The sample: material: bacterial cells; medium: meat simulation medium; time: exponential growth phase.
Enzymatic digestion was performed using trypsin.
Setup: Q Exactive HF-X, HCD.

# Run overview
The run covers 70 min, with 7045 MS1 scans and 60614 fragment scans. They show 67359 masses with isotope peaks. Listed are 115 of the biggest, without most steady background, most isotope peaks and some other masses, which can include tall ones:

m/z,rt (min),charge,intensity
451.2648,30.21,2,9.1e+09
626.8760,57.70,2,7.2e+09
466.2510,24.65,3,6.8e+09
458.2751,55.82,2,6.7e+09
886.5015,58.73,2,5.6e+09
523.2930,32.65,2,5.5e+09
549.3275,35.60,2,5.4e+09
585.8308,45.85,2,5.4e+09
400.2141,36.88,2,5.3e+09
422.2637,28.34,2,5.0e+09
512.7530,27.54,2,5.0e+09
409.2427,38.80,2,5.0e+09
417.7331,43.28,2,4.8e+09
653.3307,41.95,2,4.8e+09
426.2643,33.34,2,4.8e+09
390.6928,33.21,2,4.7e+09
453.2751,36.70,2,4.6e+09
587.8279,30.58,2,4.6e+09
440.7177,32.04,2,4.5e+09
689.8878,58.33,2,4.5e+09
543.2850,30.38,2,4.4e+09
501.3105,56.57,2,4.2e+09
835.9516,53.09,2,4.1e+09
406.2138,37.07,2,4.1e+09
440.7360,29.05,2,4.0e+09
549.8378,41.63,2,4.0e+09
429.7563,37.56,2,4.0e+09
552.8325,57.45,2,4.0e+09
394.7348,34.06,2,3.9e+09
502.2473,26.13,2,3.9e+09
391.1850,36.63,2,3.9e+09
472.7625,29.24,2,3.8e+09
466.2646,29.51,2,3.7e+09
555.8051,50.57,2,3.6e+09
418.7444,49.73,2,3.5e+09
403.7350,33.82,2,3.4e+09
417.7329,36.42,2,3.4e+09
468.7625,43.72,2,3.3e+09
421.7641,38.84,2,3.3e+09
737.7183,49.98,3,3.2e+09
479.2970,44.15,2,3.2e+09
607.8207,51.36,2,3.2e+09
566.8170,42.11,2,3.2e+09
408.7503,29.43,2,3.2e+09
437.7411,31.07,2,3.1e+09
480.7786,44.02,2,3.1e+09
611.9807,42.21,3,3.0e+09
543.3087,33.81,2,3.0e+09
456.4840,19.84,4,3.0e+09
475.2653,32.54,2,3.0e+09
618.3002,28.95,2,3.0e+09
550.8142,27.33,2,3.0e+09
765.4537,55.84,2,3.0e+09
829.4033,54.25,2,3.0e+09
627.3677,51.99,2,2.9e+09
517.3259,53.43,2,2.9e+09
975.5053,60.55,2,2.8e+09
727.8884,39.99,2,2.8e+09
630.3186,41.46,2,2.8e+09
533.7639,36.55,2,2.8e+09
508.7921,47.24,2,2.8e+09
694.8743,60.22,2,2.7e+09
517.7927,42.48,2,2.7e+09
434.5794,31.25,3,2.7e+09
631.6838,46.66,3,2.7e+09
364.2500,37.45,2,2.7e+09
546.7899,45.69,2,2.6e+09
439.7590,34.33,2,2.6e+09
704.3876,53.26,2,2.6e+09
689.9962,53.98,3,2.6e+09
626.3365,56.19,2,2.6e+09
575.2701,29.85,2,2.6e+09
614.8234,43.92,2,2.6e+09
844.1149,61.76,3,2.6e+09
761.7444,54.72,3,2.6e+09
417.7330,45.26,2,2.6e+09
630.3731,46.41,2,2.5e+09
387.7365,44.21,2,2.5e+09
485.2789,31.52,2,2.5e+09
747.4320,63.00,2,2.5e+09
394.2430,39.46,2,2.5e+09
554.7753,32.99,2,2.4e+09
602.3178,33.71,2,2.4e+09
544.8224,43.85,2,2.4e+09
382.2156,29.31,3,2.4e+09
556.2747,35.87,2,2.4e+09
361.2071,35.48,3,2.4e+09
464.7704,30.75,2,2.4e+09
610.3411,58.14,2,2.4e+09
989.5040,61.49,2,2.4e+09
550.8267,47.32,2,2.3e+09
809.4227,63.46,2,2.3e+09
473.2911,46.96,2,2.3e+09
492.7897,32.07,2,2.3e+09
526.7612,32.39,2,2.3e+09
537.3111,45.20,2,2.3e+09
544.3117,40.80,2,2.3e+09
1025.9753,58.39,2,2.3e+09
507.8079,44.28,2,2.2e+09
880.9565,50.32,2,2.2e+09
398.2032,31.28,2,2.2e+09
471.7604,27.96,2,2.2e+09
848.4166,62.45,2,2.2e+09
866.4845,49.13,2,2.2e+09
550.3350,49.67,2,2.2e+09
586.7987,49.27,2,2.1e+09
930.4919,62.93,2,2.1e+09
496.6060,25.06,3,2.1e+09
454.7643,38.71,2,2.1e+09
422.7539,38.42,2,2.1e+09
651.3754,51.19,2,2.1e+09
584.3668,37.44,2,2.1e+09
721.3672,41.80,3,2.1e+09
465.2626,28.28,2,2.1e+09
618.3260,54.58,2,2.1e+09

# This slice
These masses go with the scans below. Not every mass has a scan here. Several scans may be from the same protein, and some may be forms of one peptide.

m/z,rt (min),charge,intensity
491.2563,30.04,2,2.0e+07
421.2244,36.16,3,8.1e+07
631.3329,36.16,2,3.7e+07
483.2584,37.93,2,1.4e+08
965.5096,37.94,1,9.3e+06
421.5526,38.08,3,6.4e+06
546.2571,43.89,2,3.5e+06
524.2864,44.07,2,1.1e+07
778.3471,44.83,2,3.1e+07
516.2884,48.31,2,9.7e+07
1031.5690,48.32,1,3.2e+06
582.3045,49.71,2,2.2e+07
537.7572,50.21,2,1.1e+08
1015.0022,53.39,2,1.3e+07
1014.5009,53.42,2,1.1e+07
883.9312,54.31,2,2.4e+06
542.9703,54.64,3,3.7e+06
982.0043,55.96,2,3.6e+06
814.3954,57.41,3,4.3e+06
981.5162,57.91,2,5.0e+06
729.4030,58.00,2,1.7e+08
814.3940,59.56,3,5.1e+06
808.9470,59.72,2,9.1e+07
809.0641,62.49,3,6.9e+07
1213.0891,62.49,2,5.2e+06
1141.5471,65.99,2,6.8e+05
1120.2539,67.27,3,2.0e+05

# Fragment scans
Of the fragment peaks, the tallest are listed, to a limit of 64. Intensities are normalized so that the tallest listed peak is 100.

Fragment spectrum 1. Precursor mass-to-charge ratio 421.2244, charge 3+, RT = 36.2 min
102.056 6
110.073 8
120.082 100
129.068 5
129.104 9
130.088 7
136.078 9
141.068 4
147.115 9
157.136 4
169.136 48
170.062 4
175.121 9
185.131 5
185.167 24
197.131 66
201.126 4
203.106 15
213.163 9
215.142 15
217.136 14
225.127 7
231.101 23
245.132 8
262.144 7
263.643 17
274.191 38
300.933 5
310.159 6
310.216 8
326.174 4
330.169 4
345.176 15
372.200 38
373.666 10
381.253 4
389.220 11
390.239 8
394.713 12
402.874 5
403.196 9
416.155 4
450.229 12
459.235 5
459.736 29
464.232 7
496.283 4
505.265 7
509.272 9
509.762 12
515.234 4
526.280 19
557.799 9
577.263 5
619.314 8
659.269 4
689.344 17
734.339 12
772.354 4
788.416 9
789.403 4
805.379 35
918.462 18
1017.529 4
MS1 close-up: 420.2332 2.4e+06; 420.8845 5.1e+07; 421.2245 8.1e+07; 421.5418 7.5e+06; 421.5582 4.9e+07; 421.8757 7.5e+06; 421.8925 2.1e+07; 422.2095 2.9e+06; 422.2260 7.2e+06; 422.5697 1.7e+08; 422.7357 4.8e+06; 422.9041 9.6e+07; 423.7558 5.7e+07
Sequence: FPVIADNDKDK
Assignment confidence: 0.99
Marked peaks: 120.082: imm. F, 372.200: y10+++, 805.379: y7+, 459.736: y8++, 918.462: y8+, 217.136: a2+, 734.339: y6+, 557.799: y10++, 129.104: y1-H2O+, 403.196: y7++, 147.115: y1+, 509.272: y9++, 619.314: y5+, 245.132: b2+, 390.239: y3+, 310.216: internal PVI, 505.265: y4+, 262.144: y2+, 130.088: y1-NH3+, 310.159: y5++, 496.283: internal PVIAD, 381.253: internal PVIA, 1017.529: y9+

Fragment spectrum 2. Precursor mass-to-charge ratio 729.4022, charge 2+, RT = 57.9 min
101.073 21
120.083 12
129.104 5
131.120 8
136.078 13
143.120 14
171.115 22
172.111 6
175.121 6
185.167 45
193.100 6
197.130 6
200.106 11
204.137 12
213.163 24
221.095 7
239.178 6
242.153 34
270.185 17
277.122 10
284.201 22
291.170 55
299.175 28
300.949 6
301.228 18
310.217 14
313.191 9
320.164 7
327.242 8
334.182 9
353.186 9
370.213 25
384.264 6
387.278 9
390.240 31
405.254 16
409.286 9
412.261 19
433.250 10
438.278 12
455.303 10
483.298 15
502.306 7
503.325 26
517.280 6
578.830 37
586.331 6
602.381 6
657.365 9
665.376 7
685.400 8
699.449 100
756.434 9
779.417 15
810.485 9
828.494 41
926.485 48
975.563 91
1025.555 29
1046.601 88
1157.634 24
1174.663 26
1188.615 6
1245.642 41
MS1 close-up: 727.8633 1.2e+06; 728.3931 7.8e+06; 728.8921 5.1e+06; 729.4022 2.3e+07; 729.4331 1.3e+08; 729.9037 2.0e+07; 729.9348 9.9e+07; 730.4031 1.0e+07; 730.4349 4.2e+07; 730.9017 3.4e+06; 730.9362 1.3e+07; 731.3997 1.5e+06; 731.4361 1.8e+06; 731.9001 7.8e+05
Sequence: VLGYVFNYDLVR
Assignment confidence: 0.99
Marked peaks: 926.485: y7+, 185.167: a2+, 1245.642: y10+, 1025.555: y8+, 213.163: b2+, 270.185: b3+, 405.254: a4+, 779.417: y6+, 136.078: imm. Y, 120.083: imm. F, 433.250: b4+, 387.278: y3+, 334.182: internal LGY, 320.164: internal GYV, 665.376: y5+, 502.306: y4+, 175.121: y1+, 1188.615: y9+
Probable second peptide in the scan: LGIQAFEPVLVSGK, charge 2, m/z 729.43; its peaks: 171.115: b2+, 204.137: y2+, 284.201: b3+, 291.170: y3+, 390.240: y4+, 412.261: b4+, 483.298: b5+, 503.325: y5+, 699.449: y7+, 828.494: y8+, 975.563: y9+, 1046.601: y10+, 1174.663: y11+

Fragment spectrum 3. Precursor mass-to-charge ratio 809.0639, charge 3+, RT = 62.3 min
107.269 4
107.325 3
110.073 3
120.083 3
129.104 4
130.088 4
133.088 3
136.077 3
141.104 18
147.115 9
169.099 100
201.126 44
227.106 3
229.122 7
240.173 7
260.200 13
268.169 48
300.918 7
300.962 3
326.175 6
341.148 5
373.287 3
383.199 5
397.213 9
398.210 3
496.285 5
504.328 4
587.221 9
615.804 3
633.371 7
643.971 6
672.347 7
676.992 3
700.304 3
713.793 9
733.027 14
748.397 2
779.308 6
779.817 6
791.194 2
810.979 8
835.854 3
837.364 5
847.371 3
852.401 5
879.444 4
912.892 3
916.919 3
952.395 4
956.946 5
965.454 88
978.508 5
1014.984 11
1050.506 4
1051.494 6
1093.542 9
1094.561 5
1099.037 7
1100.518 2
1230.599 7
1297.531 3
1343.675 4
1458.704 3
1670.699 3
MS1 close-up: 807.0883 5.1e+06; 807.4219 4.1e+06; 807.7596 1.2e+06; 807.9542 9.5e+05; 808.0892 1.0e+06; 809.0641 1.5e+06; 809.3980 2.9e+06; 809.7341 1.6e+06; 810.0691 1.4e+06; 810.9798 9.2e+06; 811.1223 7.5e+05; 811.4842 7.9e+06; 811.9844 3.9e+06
Sequence: DIPAVPENMDLHDVMDEMIIK
Assignment confidence: 0.99
Marked peaks: 169.099: internal PA, 965.454: y16++, 268.169: internal PAV, 201.126: a2+, 141.104: internal PA-CO, 733.027: y19+++, 260.200: y2+, 1014.984: y17++, 587.221: internal PENMD, 147.115: y1+, 397.213: b4+, 1093.542: y9+, 1099.037: y19++, 229.122: b2+, 1230.599: y10+, 633.371: y5+, 672.347: y11++, 326.175: b3+, 852.401: y14++, 956.946: y16-NH3++, 978.508: y8+, 341.148: internal PEN, 496.285: b5+, 879.444: y7+, 130.088: y1-NH3+, 1050.506: y18++, 504.328: y4+, 129.104: y1-H2O+, 1343.675: y11+, 615.804: y10++, 227.106: internal PE, 373.287: y3+, 1458.704: y12+, 700.304: internal PENMDL, 916.919: y15++, 110.073: imm. H, 748.397: y6+

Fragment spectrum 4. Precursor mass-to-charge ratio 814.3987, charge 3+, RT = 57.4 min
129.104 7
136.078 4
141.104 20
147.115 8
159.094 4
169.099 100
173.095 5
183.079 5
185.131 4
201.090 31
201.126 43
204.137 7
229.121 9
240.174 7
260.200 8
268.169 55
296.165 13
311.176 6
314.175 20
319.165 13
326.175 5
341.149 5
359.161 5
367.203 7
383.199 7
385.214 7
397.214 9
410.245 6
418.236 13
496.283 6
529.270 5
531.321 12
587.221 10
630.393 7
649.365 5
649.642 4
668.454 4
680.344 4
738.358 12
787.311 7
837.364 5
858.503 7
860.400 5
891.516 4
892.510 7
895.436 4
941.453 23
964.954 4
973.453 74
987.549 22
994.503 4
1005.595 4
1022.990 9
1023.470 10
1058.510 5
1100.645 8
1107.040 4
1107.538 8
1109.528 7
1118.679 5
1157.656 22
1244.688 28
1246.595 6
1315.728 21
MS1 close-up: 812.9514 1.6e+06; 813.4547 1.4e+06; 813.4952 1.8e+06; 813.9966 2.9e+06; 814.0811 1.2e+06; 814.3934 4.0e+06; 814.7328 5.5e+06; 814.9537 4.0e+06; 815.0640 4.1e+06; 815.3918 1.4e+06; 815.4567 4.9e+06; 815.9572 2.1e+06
Against scan 3, this peptide measures about 16.00 Da heavier. Recurring here: scan 3's b2+, b3+, b4+, b5+, y1+ and y2+. Moved by the same mass: scan 3's y5+ to 649.365, y7+ to 895.436, y8+ to 994.503, y9+ to 1109.528, y10+ to 1246.595.
Sequence: DIPAVPENMDLHDVMDEM(+15.99)IIK
Assignment confidence: 0.90
Close rivals: DIPAVPENMDLHDVM(+15.99)DEMIIK (0.10)
Same sequence; the site is what is uncertain.
Marked peaks (best match): 973.453: y16++, 268.169: internal PAV, 201.126: a2+, 941.453: y16-CH4SO++, 738.358: y19+++, 587.221: internal PENMD, 397.214: b4+, 229.121: b2+, 1022.990: y17++, 147.115: y1+, 1107.538: y19++ isotope, 260.200: y2+, 1109.528: y9+, 129.104: y1-H2O+, 1246.595: y10+, 496.283: b5+, 326.175: b3+, 1058.510: y18++, 860.400: y14++, 341.149: internal PEN, 649.365: y5+, 680.344: y11++, 1107.040: y19++, 994.503: y8+, 895.436: y7+
Probable second peptide in the scan: EAIASGIEDIVIVDGK, charge 2, m/z 814.95; its peaks: 201.090: b2+, 204.137: y2+, 314.175: b3+, 319.165: y3+, 385.214: b4+, 418.236: y4+, 529.270: b6+, 531.321: y5+, 630.393: y6+, 858.503: y8+, 987.549: y9+, 1157.656: y11+, 1244.688: y12+, 1315.728: y13+

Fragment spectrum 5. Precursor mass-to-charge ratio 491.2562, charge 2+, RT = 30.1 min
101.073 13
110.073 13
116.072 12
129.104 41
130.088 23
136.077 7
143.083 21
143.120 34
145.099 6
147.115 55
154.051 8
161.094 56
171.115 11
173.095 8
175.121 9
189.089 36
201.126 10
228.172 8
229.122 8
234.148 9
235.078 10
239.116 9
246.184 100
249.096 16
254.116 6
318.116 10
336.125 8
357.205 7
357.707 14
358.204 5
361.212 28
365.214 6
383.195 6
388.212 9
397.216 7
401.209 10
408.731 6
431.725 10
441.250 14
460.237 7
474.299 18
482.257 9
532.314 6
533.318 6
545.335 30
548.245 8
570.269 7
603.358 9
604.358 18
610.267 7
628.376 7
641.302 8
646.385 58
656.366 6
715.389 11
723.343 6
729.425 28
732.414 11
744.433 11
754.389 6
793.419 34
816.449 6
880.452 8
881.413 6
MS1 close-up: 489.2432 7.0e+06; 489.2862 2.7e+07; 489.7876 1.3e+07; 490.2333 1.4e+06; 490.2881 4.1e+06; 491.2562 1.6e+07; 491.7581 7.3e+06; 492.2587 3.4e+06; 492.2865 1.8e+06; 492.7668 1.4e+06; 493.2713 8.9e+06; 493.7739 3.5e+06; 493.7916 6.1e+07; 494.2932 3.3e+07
Sequence: TSM(+15.99)TAIDVK
Assignment confidence: 0.99
Marked peaks: 246.184: y2+, 646.385: y6+, 161.094: a2+, 147.115: y1+, 129.104: y1-H2O+, 189.089: b2+, 793.419: y7+, 545.335: y5+, 729.425: y7-CH4SO+, 361.212: y3+, 130.088: y1-NH3+, 474.299: y4+, 249.096: internal M(+15.99)T, 318.116: b3-H2O+, 201.126: internal ID-CO, 235.078: internal SM(+15.99), 401.209: internal TAID, 431.725: y8-H2O++, 388.212: y7-H2O++, 336.125: b3+, 228.172: y2-H2O+, 229.122: internal ID, 880.452: y8+, 173.095: internal TA, 397.216: y7++, 628.376: y6-H2O+, 145.099: internal TA-CO, 365.214: y7-CH4SO++

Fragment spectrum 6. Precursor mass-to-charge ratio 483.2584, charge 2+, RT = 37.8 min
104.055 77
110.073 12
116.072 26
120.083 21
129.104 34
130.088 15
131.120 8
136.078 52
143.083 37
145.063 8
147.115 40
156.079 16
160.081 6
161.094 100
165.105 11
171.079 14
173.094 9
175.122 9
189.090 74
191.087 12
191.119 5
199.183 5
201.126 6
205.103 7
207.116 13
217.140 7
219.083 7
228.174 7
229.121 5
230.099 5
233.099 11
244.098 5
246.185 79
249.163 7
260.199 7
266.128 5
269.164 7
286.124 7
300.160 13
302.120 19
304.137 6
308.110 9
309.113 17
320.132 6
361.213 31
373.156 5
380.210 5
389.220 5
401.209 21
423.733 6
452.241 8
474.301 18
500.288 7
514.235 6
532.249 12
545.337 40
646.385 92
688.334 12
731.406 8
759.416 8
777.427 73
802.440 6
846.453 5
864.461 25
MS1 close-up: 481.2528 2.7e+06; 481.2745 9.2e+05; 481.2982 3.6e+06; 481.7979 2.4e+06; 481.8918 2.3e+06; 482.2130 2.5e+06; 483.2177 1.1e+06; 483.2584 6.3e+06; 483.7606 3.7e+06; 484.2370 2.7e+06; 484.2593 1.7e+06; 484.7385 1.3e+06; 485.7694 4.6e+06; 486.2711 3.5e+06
Relative to scan 5, the neutral mass is about 16.00 Da lighter. Shared peaks include that scan's b2+, y1+, y2+, y3+, y4+, y5+ and y6+. Shifted by that mass, divided by the ion's charge: that scan's b3+ to 320.132, y7+ to 777.427, y7++ to 389.220, y8+ to 864.461.
Sequence: TSMTAIDVK
Assignment confidence: 0.99
Marked peaks: 161.094: a2+, 646.385: y6+, 246.185: y2+, 104.055: imm. M, 189.090: b2+, 777.427: y7+, 147.115: y1+, 545.337: y5+, 129.104: y1-H2O+, 361.213: y3+, 864.461: y8+, 401.209: internal TAID, 302.120: b3-H2O+, 474.301: y4+, 130.088: y1-NH3+, 171.079: b2-H2O+, 300.160: internal AID, 191.087: internal SM-CO, 233.099: internal MT, 173.094: internal TA, 759.416: y7-H2O+, 286.124: internal MTA-H2O, 205.103: internal MT-CO, 219.083: internal SM, 228.174: y2-H2O+, 304.137: internal MTA, 320.132: b3+, 423.733: y8-H2O++, 201.126: internal ID-CO, 846.453: y8-H2O+, 380.210: y7-H2O++, 389.220: y7++, 229.121: internal ID

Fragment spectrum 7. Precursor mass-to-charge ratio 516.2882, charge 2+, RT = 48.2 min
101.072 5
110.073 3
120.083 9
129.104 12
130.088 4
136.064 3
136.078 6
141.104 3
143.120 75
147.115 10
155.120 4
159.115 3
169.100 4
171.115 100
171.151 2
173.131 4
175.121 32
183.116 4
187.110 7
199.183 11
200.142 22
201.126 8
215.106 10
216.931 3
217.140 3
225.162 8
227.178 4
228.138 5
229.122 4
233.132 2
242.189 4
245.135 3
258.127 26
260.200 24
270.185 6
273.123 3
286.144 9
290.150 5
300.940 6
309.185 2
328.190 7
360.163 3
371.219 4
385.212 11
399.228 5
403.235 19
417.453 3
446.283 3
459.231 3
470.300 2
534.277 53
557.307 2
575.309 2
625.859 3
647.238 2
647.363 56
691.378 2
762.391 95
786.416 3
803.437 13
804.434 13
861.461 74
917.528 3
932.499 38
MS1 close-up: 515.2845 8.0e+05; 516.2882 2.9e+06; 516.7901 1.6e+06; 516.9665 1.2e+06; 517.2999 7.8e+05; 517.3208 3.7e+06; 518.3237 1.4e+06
Sequence: VAVDIMIDR
Assignment confidence: 0.99
Marked peaks: 171.115: b2+, 762.391: y6+, 143.120: a2+, 861.461: y7+, 647.363: y5+, 534.277: y4+, 932.499: y8+, 175.121: y1+, 403.235: y3+, 385.212: b4+, 215.106: internal VD, 286.144: internal AVD, 201.126: internal DI-CO, 187.110: internal VD-CO, 328.190: internal VDI, 270.185: b3+, 290.150: y2+, 399.228: internal AVDI, 242.189: a3+, 229.122: internal DI, 360.163: internal DIM, 245.135: internal IM, 273.123: y2-NH3+, 459.231: internal VDIM, 217.140: internal IM-CO

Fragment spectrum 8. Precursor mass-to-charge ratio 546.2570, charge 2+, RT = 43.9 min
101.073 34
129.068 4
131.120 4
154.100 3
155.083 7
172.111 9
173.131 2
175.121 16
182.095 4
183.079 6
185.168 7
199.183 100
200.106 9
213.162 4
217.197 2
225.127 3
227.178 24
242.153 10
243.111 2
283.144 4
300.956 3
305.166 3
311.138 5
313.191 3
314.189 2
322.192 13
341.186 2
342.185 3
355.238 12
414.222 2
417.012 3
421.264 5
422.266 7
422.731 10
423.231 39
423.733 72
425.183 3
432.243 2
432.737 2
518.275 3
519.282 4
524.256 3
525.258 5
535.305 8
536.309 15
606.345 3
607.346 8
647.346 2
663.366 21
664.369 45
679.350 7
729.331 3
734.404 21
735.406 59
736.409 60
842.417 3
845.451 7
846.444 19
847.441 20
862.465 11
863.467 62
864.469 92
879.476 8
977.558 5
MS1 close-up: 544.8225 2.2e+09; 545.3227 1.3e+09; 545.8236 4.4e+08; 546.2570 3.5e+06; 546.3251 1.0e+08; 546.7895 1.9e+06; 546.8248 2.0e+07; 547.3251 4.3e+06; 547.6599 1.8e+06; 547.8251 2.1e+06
Sequence: unknown

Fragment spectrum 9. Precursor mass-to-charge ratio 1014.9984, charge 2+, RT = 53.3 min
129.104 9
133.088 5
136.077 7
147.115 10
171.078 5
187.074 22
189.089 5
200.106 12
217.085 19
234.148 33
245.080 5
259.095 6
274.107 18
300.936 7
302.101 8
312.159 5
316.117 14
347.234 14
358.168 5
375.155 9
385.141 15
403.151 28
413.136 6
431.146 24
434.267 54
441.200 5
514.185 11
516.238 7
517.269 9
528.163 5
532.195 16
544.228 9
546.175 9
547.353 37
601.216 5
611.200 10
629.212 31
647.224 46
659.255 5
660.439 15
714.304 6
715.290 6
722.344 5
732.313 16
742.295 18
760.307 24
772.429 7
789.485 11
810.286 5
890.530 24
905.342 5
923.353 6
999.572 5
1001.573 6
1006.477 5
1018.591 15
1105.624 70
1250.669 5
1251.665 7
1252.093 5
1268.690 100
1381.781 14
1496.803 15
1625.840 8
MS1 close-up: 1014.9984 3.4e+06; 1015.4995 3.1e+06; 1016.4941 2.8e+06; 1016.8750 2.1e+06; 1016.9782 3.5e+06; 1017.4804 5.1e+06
Sequence: TDGEEDIYSQTEILSLSK picked at isotope +1
Assignment confidence: 0.99
Marked peaks: 1268.690: y11+, 1105.624: y10+, 434.267: y4+, 647.224: b6+, 547.353: y5+, 234.148: y2+, 629.212: b6-H2O+, 403.151: b4+, 431.146: internal DGEE, 760.307: b7+, 890.530: y8+, 187.074: internal GE, 217.085: b2+, 274.107: b3+, 742.295: b7-H2O+, 532.195: b5+, 732.313: a7+, 1018.591: y9+, 660.439: y6+, 1496.803: y13+, 385.141: b4-H2O+, 347.234: y3+, 1381.781: y12+, 316.117: internal GEE, 514.185: b5-H2O+, 789.485: y7+, 147.115: y1+, 129.104: y1-H2O+, 375.155: a4+, 302.101: internal DGE, 1625.840: y14+, 1251.665: y11-NH3+, 136.077: imm. Y, 1001.573: y9-NH3+, 259.095: internal EE, 358.168: internal EDI, 1250.669: y11-H2O+, 189.089: a2+, 245.080: internal ED

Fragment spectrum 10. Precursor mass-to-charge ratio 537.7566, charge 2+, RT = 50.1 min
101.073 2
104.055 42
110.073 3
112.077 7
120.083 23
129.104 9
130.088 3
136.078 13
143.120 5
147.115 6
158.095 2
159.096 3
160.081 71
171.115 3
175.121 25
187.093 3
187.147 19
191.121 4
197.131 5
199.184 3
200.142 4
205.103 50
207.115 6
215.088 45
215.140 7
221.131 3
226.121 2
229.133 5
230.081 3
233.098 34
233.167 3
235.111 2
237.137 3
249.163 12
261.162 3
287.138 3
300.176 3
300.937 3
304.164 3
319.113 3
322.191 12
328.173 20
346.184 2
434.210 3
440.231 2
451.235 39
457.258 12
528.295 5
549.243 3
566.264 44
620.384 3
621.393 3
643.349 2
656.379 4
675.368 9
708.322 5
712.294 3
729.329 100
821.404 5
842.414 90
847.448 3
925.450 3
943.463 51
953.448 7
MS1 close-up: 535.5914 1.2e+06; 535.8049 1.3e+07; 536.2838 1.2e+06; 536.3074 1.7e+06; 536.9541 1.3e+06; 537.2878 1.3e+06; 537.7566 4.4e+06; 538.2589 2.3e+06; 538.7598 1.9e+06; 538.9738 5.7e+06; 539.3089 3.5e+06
Sequence: MTLYDFER
Assignment confidence: 0.99
Marked peaks: 729.329: y5+, 842.414: y6+, 943.463: y7+, 205.103: a2+, 215.088: b2-H2O+, 566.264: y4+, 104.055: imm. M, 451.235: y3+, 233.098: b2+, 175.121: y1+, 120.083: imm. F, 328.173: b3-H2O+, 187.147: internal TL-CO, 136.078: imm. Y, 215.140: internal TL, 197.131: internal TL-H2O, 434.210: y3-NH3+, 925.450: y7-H2O+, 304.164: y2+, 287.138: y2-NH3+, 549.243: y4-NH3+, 158.095: y1-NH3+, 346.184: b3+

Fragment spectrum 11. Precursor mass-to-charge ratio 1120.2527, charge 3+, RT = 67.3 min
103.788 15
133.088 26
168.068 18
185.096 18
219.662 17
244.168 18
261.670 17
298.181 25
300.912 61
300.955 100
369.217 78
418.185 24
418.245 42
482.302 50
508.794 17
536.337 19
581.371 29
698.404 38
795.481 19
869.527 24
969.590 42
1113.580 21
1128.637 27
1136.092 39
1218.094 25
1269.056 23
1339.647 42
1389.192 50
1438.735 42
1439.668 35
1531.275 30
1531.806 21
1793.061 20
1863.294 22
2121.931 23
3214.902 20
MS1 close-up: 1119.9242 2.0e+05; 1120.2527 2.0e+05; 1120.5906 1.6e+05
Sequence: SPIAIVVDEYGGTSGLITDKDIYEELFGTVR picked at isotope +1
Assignment confidence: 0.90
Marked peaks: 369.217: b4+, 482.302: b5+, 1389.192: y25++, 1339.647: y24++, 1438.735: y26++, 1136.092: y21++, 581.371: b6+, 298.181: b3+, 1113.580: y9+, 795.481: b8+, 185.096: b2+

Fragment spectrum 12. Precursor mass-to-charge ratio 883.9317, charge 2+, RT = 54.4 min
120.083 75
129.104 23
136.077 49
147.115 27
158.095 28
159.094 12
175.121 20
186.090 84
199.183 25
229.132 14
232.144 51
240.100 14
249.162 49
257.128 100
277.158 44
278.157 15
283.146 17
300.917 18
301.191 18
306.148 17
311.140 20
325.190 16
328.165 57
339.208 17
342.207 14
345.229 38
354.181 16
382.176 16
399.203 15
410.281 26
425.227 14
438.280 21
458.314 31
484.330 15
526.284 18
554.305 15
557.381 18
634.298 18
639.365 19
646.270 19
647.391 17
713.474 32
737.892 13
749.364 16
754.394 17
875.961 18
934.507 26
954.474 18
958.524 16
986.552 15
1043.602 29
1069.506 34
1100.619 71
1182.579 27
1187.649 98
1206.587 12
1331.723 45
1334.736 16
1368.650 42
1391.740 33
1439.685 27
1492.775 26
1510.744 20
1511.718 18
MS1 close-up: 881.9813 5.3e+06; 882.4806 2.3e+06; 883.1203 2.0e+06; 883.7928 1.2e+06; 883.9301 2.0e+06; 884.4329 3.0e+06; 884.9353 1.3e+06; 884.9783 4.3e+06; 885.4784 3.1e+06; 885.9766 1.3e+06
Sequence: NAAAAGELDAEDLTFMK
Assignment confidence: 0.99
Marked peaks: 257.128: b3+, 186.090: b2+, 120.083: imm. F, 328.165: b4+, 1368.650: y12+, 1069.506: y9+, 158.095: a2+, 1182.579: y10+, 1439.685: y13+, 147.115: y1+, 129.104: y1-H2O+, 311.140: b4-NH3+, 639.365: y5+, 954.474: y8+, 754.394: y6+, 382.176: b5-NH3+, 399.203: b5+, 278.157: y2+, 425.227: y3+, 229.132: a3+, 240.100: b3-NH3+

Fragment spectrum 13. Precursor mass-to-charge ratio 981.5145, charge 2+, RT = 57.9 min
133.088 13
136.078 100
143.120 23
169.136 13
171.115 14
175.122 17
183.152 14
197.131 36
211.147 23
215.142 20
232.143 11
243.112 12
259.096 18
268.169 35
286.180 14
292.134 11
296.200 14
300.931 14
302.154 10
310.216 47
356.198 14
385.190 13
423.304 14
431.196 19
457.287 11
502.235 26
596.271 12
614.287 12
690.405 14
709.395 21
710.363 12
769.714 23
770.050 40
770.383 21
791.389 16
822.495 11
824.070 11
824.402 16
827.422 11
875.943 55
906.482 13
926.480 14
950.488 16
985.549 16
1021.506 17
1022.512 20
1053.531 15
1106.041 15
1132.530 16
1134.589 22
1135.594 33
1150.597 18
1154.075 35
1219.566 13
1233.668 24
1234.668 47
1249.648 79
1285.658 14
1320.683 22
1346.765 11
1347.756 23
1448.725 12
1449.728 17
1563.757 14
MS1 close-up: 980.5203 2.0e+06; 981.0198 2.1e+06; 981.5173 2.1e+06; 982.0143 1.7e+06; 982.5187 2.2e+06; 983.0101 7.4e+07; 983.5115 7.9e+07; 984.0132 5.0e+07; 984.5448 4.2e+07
Sequence: LTALDYDNAYISQFTVK
Assignment confidence: 0.90
Marked peaks: 136.078: imm. Y, 197.131: b2-H2O+, 268.169: b3-H2O+, 709.395: y6+, 215.142: b2+, 1449.728: y12+ isotope, 985.549: y8+, 1563.757: y13+, 286.180: b3+, 1285.658: y11+, 1448.725: y12+
Probable second peptide in the scan: EEINQIVIDENVEFIR, charge 2, m/z 980.52; its peaks: 175.122: y1+, 259.096: b2+, 614.287: b5+, 906.482: y7+, 1021.506: y8+, 1134.589: y9+, 1233.668: y10+

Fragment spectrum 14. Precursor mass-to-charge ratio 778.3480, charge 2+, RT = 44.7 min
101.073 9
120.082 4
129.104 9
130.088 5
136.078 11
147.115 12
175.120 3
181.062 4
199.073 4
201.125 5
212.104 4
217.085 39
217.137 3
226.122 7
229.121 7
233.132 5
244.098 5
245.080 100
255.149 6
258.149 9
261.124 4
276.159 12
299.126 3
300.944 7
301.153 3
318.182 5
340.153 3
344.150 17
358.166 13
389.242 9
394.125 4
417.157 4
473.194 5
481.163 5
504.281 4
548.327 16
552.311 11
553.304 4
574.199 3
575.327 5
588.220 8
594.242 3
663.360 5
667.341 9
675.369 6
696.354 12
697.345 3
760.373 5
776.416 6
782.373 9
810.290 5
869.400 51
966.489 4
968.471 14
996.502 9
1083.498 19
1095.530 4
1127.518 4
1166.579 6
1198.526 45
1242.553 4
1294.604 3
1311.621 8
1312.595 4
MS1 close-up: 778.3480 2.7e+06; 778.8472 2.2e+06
Sequence: DEIDDVSDDYIEK
Assignment confidence: 0.99
Marked peaks: 245.080: b2+, 869.400: y7+, 1198.526: y10+, 217.085: a2+, 1083.498: y9+, 344.150: internal IDD, 968.471: y8+, 358.166: b3+, 147.115: y1+, 276.159: y2+, 136.078: imm. Y, 552.311: y4+, 667.341: y5+, 258.149: y2-H2O+, 129.104: y1-H2O+, 782.373: y6+, 389.242: y3+, 1311.621: y11+, 588.220: b5+, 229.121: internal ID, 481.163: internal SDDY, 201.125: internal ID-CO, 473.194: b4+, 130.088: y1-NH3+, 340.153: b3-H2O+

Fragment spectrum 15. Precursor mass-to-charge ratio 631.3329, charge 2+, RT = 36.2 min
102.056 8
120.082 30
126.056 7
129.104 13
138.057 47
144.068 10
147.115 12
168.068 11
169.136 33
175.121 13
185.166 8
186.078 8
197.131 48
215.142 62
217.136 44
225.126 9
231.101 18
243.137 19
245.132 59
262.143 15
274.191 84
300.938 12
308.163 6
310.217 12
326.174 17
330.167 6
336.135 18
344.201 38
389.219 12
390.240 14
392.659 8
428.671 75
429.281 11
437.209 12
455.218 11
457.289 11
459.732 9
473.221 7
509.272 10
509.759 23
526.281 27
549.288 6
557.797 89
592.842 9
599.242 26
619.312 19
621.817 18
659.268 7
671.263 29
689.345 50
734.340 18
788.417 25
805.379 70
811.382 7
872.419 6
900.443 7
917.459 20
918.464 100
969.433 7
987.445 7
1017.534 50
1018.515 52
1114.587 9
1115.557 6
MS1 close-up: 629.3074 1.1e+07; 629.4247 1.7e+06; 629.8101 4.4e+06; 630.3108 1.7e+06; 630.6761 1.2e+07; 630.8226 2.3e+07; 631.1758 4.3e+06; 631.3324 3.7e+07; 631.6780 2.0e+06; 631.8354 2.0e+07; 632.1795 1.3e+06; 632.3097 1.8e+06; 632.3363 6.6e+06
Same neutral mass as scan 1, at another charge and at about the same time. The peaks in common include that scan's y5+, y6+, y7+, y8+, y8++, y9+, y9++ and y10++.
Sequence: FPVIADNDKDK
Assignment confidence: 0.99
Marked peaks: 918.464: y8+, 557.797: y10++, 805.379: y7+, 245.132: b2+, 1017.534: y9+, 197.131: internal PV, 217.136: a2+, 344.201: b3+, 169.136: internal PV-CO, 120.082: imm. F, 619.312: y5+, 734.340: y6+, 262.143: y2+, 390.240: y3+, 129.104: y1-H2O+, 310.217: internal PVI, 147.115: y1+, 457.289: b4+, 509.272: y9++, 1114.587: y10+, 459.732: y8++, 549.288: y10-NH3++, 1115.557: b10+, 872.419: b8+
Probable second peptide in the scan: ELTEVYHDVR, charge 2, m/z 630.82; its peaks: 175.121: y1+, 243.137: b2+, 274.191: y2+, 389.219: y3+, 526.281: y4+, 689.345: y5+, 788.417: y6+, 917.459: y7+, 1018.515: y8+

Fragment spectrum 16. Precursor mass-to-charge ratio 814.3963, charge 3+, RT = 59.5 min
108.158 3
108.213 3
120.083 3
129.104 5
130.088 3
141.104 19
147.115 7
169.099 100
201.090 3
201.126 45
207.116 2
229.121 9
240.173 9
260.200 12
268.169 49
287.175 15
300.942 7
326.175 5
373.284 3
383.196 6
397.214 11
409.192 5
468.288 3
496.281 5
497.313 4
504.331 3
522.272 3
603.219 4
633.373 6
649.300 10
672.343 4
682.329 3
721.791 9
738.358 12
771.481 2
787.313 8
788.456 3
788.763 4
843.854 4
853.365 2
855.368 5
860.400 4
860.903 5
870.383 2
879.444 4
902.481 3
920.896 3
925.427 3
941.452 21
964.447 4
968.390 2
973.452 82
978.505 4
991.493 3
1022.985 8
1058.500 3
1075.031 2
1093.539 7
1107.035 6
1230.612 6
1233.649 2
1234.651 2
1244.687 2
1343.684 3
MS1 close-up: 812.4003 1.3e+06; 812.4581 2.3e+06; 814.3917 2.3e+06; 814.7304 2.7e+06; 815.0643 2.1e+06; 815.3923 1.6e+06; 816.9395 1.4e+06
The same precursor as scan 4, but 2 min later. A modification may sit on another residue here, which would move the fragments between the two sites. The peaks in common include that scan's y1+, y2+, y14++, y16++, y17++, y18++, y19++ and y19+++.
Sequence: DIPAVPENM(+15.99)DLHDVMDEMIIK
Assignment confidence: 0.99
Marked peaks: 973.452: y16++, 268.169: internal PAV, 201.126: a2+, 941.452: y16-CH4SO++, 260.200: y2+, 738.358: y19+++, 397.214: b4+, 229.121: b2+, 1022.985: y17++, 147.115: y1+, 1093.539: y9+, 1107.035: y19++, 633.373: y5+, 1230.612: y10+, 326.175: b3+, 496.281: b5+, 129.104: y1-H2O+, 860.903: y14++ isotope, 879.444: y7+, 603.219: internal PENM(+15.99)D, 978.505: y8+, 964.447: y16-H2O++, 860.400: y14++, 672.343: y11++, 504.331: y4+, 1058.500: y18++, 373.284: y3+, 1343.684: y11+, 468.288: a5+, 130.088: y1-NH3+, 1075.031: y19-CH4SO++

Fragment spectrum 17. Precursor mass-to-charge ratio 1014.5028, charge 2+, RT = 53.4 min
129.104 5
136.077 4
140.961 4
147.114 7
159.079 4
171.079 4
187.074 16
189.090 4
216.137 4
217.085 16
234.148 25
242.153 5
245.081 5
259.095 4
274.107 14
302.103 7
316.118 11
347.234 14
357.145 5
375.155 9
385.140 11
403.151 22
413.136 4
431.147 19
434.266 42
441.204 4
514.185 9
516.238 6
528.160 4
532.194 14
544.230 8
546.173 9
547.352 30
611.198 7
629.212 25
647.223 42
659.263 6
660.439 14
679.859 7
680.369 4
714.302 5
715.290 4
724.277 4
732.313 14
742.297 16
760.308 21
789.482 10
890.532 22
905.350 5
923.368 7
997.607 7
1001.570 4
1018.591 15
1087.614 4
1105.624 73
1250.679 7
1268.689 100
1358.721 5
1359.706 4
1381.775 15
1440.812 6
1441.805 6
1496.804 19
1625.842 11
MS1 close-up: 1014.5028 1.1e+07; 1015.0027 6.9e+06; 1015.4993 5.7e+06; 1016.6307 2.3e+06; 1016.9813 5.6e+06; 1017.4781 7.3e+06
Sequence: TDGEEDIYSQTEILSLSK
Assignment confidence: 0.99
Marked peaks: 1268.689: y11+, 1105.624: y10+, 434.266: y4+, 647.223: b6+, 547.352: y5+, 629.212: b6-H2O+, 234.148: y2+, 890.532: y8+, 403.151: b4+, 760.308: b7+, 431.147: internal DGEE, 1496.804: y13+, 187.074: internal GE, 217.085: b2+, 742.297: b7-H2O+, 1018.591: y9+, 1381.775: y12+, 660.439: y6+, 274.107: b3+, 732.313: a7+, 532.194: b5+, 347.234: y3+, 316.118: internal GEE, 1625.842: y14+, 385.140: b4-H2O+, 789.482: y7+, 514.185: b5-H2O+, 375.155: a4+, 302.103: internal DGE, 923.368: b8+, 1250.679: y11-H2O+, 147.114: y1+, 245.081: internal ED, 129.104: y1-H2O+, 1001.570: y9-NH3+, 136.077: imm. Y, 1087.614: y10-H2O+, 259.095: internal EE, 216.137: y2-H2O+, 189.090: a2+, 159.079: internal GE-CO

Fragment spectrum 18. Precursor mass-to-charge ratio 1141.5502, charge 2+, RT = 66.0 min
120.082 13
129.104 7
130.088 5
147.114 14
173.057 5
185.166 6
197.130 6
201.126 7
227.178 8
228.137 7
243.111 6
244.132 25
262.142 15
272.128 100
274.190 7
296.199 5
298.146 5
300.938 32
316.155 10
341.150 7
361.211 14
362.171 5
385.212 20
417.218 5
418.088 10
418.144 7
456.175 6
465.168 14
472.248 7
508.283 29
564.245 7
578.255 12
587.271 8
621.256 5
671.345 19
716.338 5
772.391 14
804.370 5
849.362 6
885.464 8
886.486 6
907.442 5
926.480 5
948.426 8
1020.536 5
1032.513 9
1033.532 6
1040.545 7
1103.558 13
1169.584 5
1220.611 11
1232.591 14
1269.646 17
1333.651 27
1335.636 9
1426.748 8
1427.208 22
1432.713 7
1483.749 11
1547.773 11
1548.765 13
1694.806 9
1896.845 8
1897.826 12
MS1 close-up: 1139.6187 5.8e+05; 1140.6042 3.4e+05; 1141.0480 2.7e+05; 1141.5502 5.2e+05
Sequence: unidentified

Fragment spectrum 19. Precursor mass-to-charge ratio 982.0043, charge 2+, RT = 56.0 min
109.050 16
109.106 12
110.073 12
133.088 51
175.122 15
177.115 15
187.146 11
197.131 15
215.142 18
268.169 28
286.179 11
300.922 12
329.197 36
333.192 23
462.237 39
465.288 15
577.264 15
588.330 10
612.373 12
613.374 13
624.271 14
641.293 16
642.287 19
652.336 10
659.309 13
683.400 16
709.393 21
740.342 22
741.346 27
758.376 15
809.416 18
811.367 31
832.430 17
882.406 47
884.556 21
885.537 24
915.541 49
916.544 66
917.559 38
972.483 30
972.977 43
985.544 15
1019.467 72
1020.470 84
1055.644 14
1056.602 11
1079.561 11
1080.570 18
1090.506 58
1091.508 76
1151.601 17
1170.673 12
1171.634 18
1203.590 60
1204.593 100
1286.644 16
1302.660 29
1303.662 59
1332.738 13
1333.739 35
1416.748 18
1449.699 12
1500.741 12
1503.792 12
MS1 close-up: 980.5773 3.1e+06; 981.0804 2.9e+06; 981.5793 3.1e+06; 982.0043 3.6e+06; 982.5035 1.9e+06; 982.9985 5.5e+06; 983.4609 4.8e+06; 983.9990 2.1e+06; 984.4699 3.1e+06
Compared with scan 13, the neutral mass is about 0.98 Da heavier. Recurring here: scan 13's b2+, b3+, y6+ and y8+. Shifted by that mass: that scan's y11+ to 1286.644, y12+ to 1449.699.
Sequence: LTALDYDN(+0.98)AYISQFTVK
Assignment confidence: 0.80
Marked peaks: 268.169: b3-H2O+, 709.393: y6+, 215.142: b2+, 1286.644: y11+, 197.131: b2-H2O+, 985.544: y8+, 1449.699: y12+, 187.146: a2+, 286.179: b3+

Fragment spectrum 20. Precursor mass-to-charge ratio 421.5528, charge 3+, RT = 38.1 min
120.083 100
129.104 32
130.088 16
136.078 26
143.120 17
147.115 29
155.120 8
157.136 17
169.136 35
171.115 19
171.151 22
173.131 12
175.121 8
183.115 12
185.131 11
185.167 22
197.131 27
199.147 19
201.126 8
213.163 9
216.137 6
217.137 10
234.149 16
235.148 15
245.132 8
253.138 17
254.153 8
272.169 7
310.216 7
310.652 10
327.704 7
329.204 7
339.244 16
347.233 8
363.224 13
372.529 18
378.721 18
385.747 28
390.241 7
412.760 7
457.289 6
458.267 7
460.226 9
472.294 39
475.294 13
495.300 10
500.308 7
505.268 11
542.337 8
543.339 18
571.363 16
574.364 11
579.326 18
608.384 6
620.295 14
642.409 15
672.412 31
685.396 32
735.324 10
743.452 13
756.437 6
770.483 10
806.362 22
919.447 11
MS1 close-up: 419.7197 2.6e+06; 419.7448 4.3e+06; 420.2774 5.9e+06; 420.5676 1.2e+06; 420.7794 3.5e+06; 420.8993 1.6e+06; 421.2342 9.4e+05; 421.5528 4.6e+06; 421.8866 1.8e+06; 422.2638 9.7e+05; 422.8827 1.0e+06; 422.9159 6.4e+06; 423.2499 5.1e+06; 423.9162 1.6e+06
Relative to scan 1, this peptide measures about 0.99 Da heavier. Recurring here: that scan's b2+, y1+, y3+ and y4+. Moved by the same mass, divided by the ion's charge: that scan's y5+ to 620.295, y5++ to 310.652, y6+ to 735.324, y7+ to 806.362, y8+ to 919.447.
Sequence: FPVIADN(+0.98)DKDK
Assignment confidence: 0.99
Marked peaks: 120.083: imm. F, 129.104: y1-H2O+, 147.115: y1+, 806.362: y7+, 372.529: y10+++, 253.138: y4++, 130.088: y1-NH3+, 620.295: y5+, 505.268: y4+, 919.447: y8+, 310.652: y5++, 217.137: a2+, 735.324: y6+, 460.226: y8++, 245.132: b2+, 310.216: internal PVI, 390.241: y3+, 457.289: b4+

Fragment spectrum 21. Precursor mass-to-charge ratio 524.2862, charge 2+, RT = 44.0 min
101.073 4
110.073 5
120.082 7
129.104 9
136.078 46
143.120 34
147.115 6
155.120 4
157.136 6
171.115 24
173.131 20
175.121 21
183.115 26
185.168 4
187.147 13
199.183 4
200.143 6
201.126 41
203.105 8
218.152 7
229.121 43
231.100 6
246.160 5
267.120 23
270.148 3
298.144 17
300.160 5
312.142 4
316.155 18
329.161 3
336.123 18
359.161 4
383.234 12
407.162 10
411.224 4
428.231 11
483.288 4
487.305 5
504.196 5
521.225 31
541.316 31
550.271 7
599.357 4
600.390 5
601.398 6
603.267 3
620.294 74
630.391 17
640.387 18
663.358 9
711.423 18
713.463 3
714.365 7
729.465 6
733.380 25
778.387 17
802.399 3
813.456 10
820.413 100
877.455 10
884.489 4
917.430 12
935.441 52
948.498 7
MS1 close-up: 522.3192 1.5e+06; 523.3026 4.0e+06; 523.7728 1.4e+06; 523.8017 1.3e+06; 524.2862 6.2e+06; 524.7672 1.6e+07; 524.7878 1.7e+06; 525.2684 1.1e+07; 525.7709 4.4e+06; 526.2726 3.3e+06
Relative to scan 7, this peptide measures about 16.00 Da heavier. Recurring here: that scan's b2+ and y1+. Shifted by that mass: that scan's y4+ to 550.271, y5+ to 663.358, y6+ to 778.387, y7+ to 877.455, y8+ to 948.498.
Sequence: VAVDIM(+15.99)IDR
Assignment confidence: 0.99
Marked peaks: 143.120: a2+, 171.115: b2+, 175.121: y1+, 778.387: y6+, 877.455: y7+, 813.456: y7-CH4SO+, 663.358: y5+, 550.271: y4+, 948.498: y8+, 599.357: y5-CH4SO+

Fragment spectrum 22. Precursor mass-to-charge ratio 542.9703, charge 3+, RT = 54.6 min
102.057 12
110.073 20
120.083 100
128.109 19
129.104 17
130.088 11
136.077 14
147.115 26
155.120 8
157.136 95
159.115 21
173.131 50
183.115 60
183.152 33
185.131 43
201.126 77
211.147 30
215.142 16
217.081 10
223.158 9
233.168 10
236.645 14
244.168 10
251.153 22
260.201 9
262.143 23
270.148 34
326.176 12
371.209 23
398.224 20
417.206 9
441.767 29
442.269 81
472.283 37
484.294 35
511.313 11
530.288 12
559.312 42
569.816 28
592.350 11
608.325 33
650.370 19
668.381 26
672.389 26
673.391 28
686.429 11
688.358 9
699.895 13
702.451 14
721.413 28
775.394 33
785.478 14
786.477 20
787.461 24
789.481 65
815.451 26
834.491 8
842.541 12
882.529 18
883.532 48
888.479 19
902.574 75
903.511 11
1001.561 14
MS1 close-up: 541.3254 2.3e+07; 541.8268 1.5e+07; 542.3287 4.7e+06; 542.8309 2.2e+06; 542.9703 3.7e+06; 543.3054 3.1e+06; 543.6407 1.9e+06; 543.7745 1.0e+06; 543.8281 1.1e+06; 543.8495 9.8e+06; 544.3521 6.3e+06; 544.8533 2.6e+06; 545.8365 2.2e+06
Sequence: EVFIHLLSESPIDK
Assignment confidence: 0.99
Marked peaks: 120.083: imm. F, 201.126: a2+, 559.312: y5+, 472.283: y4+, 608.325: b5-H2O+, 775.394: y7+, 569.816: y10++, 721.413: b6-H2O+, 147.115: y1+, 262.143: y2+, 398.224: internal FIH, 110.073: imm. H, 888.479: y8+, 129.104: y1-H2O+, 236.645: y4++, 1001.561: y9+, 699.895: y12++, 102.057: a1+, 326.176: internal PID, 511.313: internal FIHL, 130.088: y1-NH3+, 688.358: y6+, 417.206: internal LSES, 834.491: b7-H2O+

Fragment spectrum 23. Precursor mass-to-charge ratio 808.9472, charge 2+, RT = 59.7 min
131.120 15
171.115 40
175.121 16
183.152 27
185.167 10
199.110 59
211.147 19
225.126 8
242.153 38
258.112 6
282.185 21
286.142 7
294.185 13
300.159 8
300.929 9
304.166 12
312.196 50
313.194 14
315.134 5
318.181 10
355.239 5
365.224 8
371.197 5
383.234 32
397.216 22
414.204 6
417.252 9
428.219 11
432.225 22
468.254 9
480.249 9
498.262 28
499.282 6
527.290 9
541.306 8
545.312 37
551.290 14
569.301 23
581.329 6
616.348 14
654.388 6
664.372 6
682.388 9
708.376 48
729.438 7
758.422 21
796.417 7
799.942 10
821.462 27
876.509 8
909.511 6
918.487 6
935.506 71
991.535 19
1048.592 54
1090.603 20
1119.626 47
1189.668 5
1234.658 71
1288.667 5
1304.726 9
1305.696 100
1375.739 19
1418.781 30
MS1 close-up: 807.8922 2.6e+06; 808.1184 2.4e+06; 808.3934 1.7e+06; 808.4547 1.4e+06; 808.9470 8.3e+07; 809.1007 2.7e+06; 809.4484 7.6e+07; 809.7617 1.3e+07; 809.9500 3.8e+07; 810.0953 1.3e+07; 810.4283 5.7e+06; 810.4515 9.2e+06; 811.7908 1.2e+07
Sequence: TPIADALNLYLQER
Assignment confidence: 0.99
Marked peaks: 1305.696: y11+, 935.506: y7+, 1234.658: y10+, 199.110: b2+, 1048.592: y8+, 312.196: b3+, 708.376: y5+, 1119.626: y9+, 171.115: a2+, 242.153: internal LQ, 545.312: y4+, 383.234: b4+, 1418.781: y12+, 498.262: b5+, 183.152: internal PI-CO, 821.462: y6+, 569.301: b6+, 397.216: internal PIAD, 432.225: y3+, 282.185: internal PIA, 758.422: y13++, 211.147: internal PI, 175.121: y1+, 551.290: b6-H2O+, 294.185: b3-H2O+, 304.166: y2+, 799.942: p-H2O++, 682.388: b7+, 468.254: y7++, 480.249: b5-H2O+, 365.224: b4-H2O+, 541.306: a6+, 300.159: internal IAD, 918.487: y7-NH3+, 654.388: a7+, 414.204: internal DALN, 664.372: b7-H2O+, 909.511: b9+, 258.112: internal QE, 355.239: a4+, 1288.667: y11-NH3+, 371.197: internal LQE

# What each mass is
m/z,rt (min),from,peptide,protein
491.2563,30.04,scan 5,TSM(+15.99)TAIDVK,Hemolysins and related proteins containing CBS domains (A0A9Q3XSZ2)
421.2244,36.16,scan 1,FPVIADNDKDK,Hemolysins and related proteins containing CBS domains (A0A9Q3XSZ2)
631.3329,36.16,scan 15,FPVIADNDKDK,Hemolysins and related proteins containing CBS domains (A0A9Q3XSZ2)
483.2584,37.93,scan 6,TSMTAIDVK,Hemolysins and related proteins containing CBS domains (A0A9Q3XSZ2)
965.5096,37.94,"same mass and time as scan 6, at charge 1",TSMTAIDVK,Hemolysins and related proteins containing CBS domains (A0A9Q3XSZ2)
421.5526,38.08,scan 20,FPVIADN(+0.98)DKDK,Hemolysins and related proteins containing CBS domains (A0A9Q3XSZ2)
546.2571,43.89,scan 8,unlabelled,-
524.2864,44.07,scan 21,VAVDIM(+15.99)IDR,Hemolysins and related proteins containing CBS domains (A0A9Q3XSZ2)
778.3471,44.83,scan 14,DEIDDVSDDYIEK,Hemolysins and related proteins containing CBS domains (A0A9Q3XSZ2)
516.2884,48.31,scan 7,VAVDIMIDR,Hemolysins and related proteins containing CBS domains (A0A9Q3XSZ2)
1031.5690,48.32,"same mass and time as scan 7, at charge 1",VAVDIMIDR,Hemolysins and related proteins containing CBS domains (A0A9Q3XSZ2)
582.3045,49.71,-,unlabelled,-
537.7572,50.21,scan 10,MTLYDFER,Hemolysins and related proteins containing CBS domains (A0A9Q3XSZ2)
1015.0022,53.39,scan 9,TDGEEDIYSQTEILSLSK picked at isotope +1,Hemolysins and related proteins containing CBS domains (A0A9Q3XSZ2)
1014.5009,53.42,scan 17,TDGEEDIYSQTEILSLSK,Hemolysins and related proteins containing CBS domains (A0A9Q3XSZ2)
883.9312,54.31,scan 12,NAAAAGELDAEDLTFMK,Hemolysins and related proteins containing CBS domains (A0A9Q3XSZ2)
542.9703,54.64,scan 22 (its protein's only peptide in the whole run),EVFIHLLSESPIDK,"Transcriptional regulator, TetR family (A0ABP2B572) (rests on one peptide)"
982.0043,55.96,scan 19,LTALDYDN(+0.98)AYISQFTVK (uncertain),"Hemolysins and related proteins containing CBS domains (A0A9Q3XSZ2), if the peptide is right"
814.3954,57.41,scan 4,DIPAVPENMDLHDVMDEM(+15.99)IIK (site uncertain),Hemolysins and related proteins containing CBS domains (A0A9Q3XSZ2)
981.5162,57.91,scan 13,LTALDYDNAYISQFTVK,Hemolysins and related proteins containing CBS domains (A0A9Q3XSZ2)
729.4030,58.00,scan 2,VLGYVFNYDLVR,Hemolysins and related proteins containing CBS domains (A0A9Q3XSZ2)
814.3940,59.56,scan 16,DIPAVPENM(+15.99)DLHDVMDEMIIK,Hemolysins and related proteins containing CBS domains (A0A9Q3XSZ2)
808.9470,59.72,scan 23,TPIADALNLYLQER,Hemolysins and related proteins containing CBS domains (A0A9Q3XSZ2)
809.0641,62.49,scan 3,DIPAVPENMDLHDVMDEMIIK,Hemolysins and related proteins containing CBS domains (A0A9Q3XSZ2)
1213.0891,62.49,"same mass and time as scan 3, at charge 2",DIPAVPENMDLHDVMDEMIIK,Hemolysins and related proteins containing CBS domains (A0A9Q3XSZ2)
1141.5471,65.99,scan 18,unlabelled,-
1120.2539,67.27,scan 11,SPIAIVVDEYGGTSGLITDKDIYEELFGTVR picked at isotope +1,Hemolysins and related proteins containing CBS domains (A0A9Q3XSZ2)

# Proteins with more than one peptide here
- Scans 1, 2, 3, 4, 5, 6, 7, 9, 10, 11, 12, 13, 14, 15, 16, 17, 20, 21 and 23: 12 peptides of Hemolysins and related proteins containing CBS domains (C122C_0214, A0A9Q3XSZ2). These scans cover residues 176-210, 219-250, 254-276, 292-312, 314-357, 369-376 and 417-433 of its 467 residues. Scan 19 may belong here too.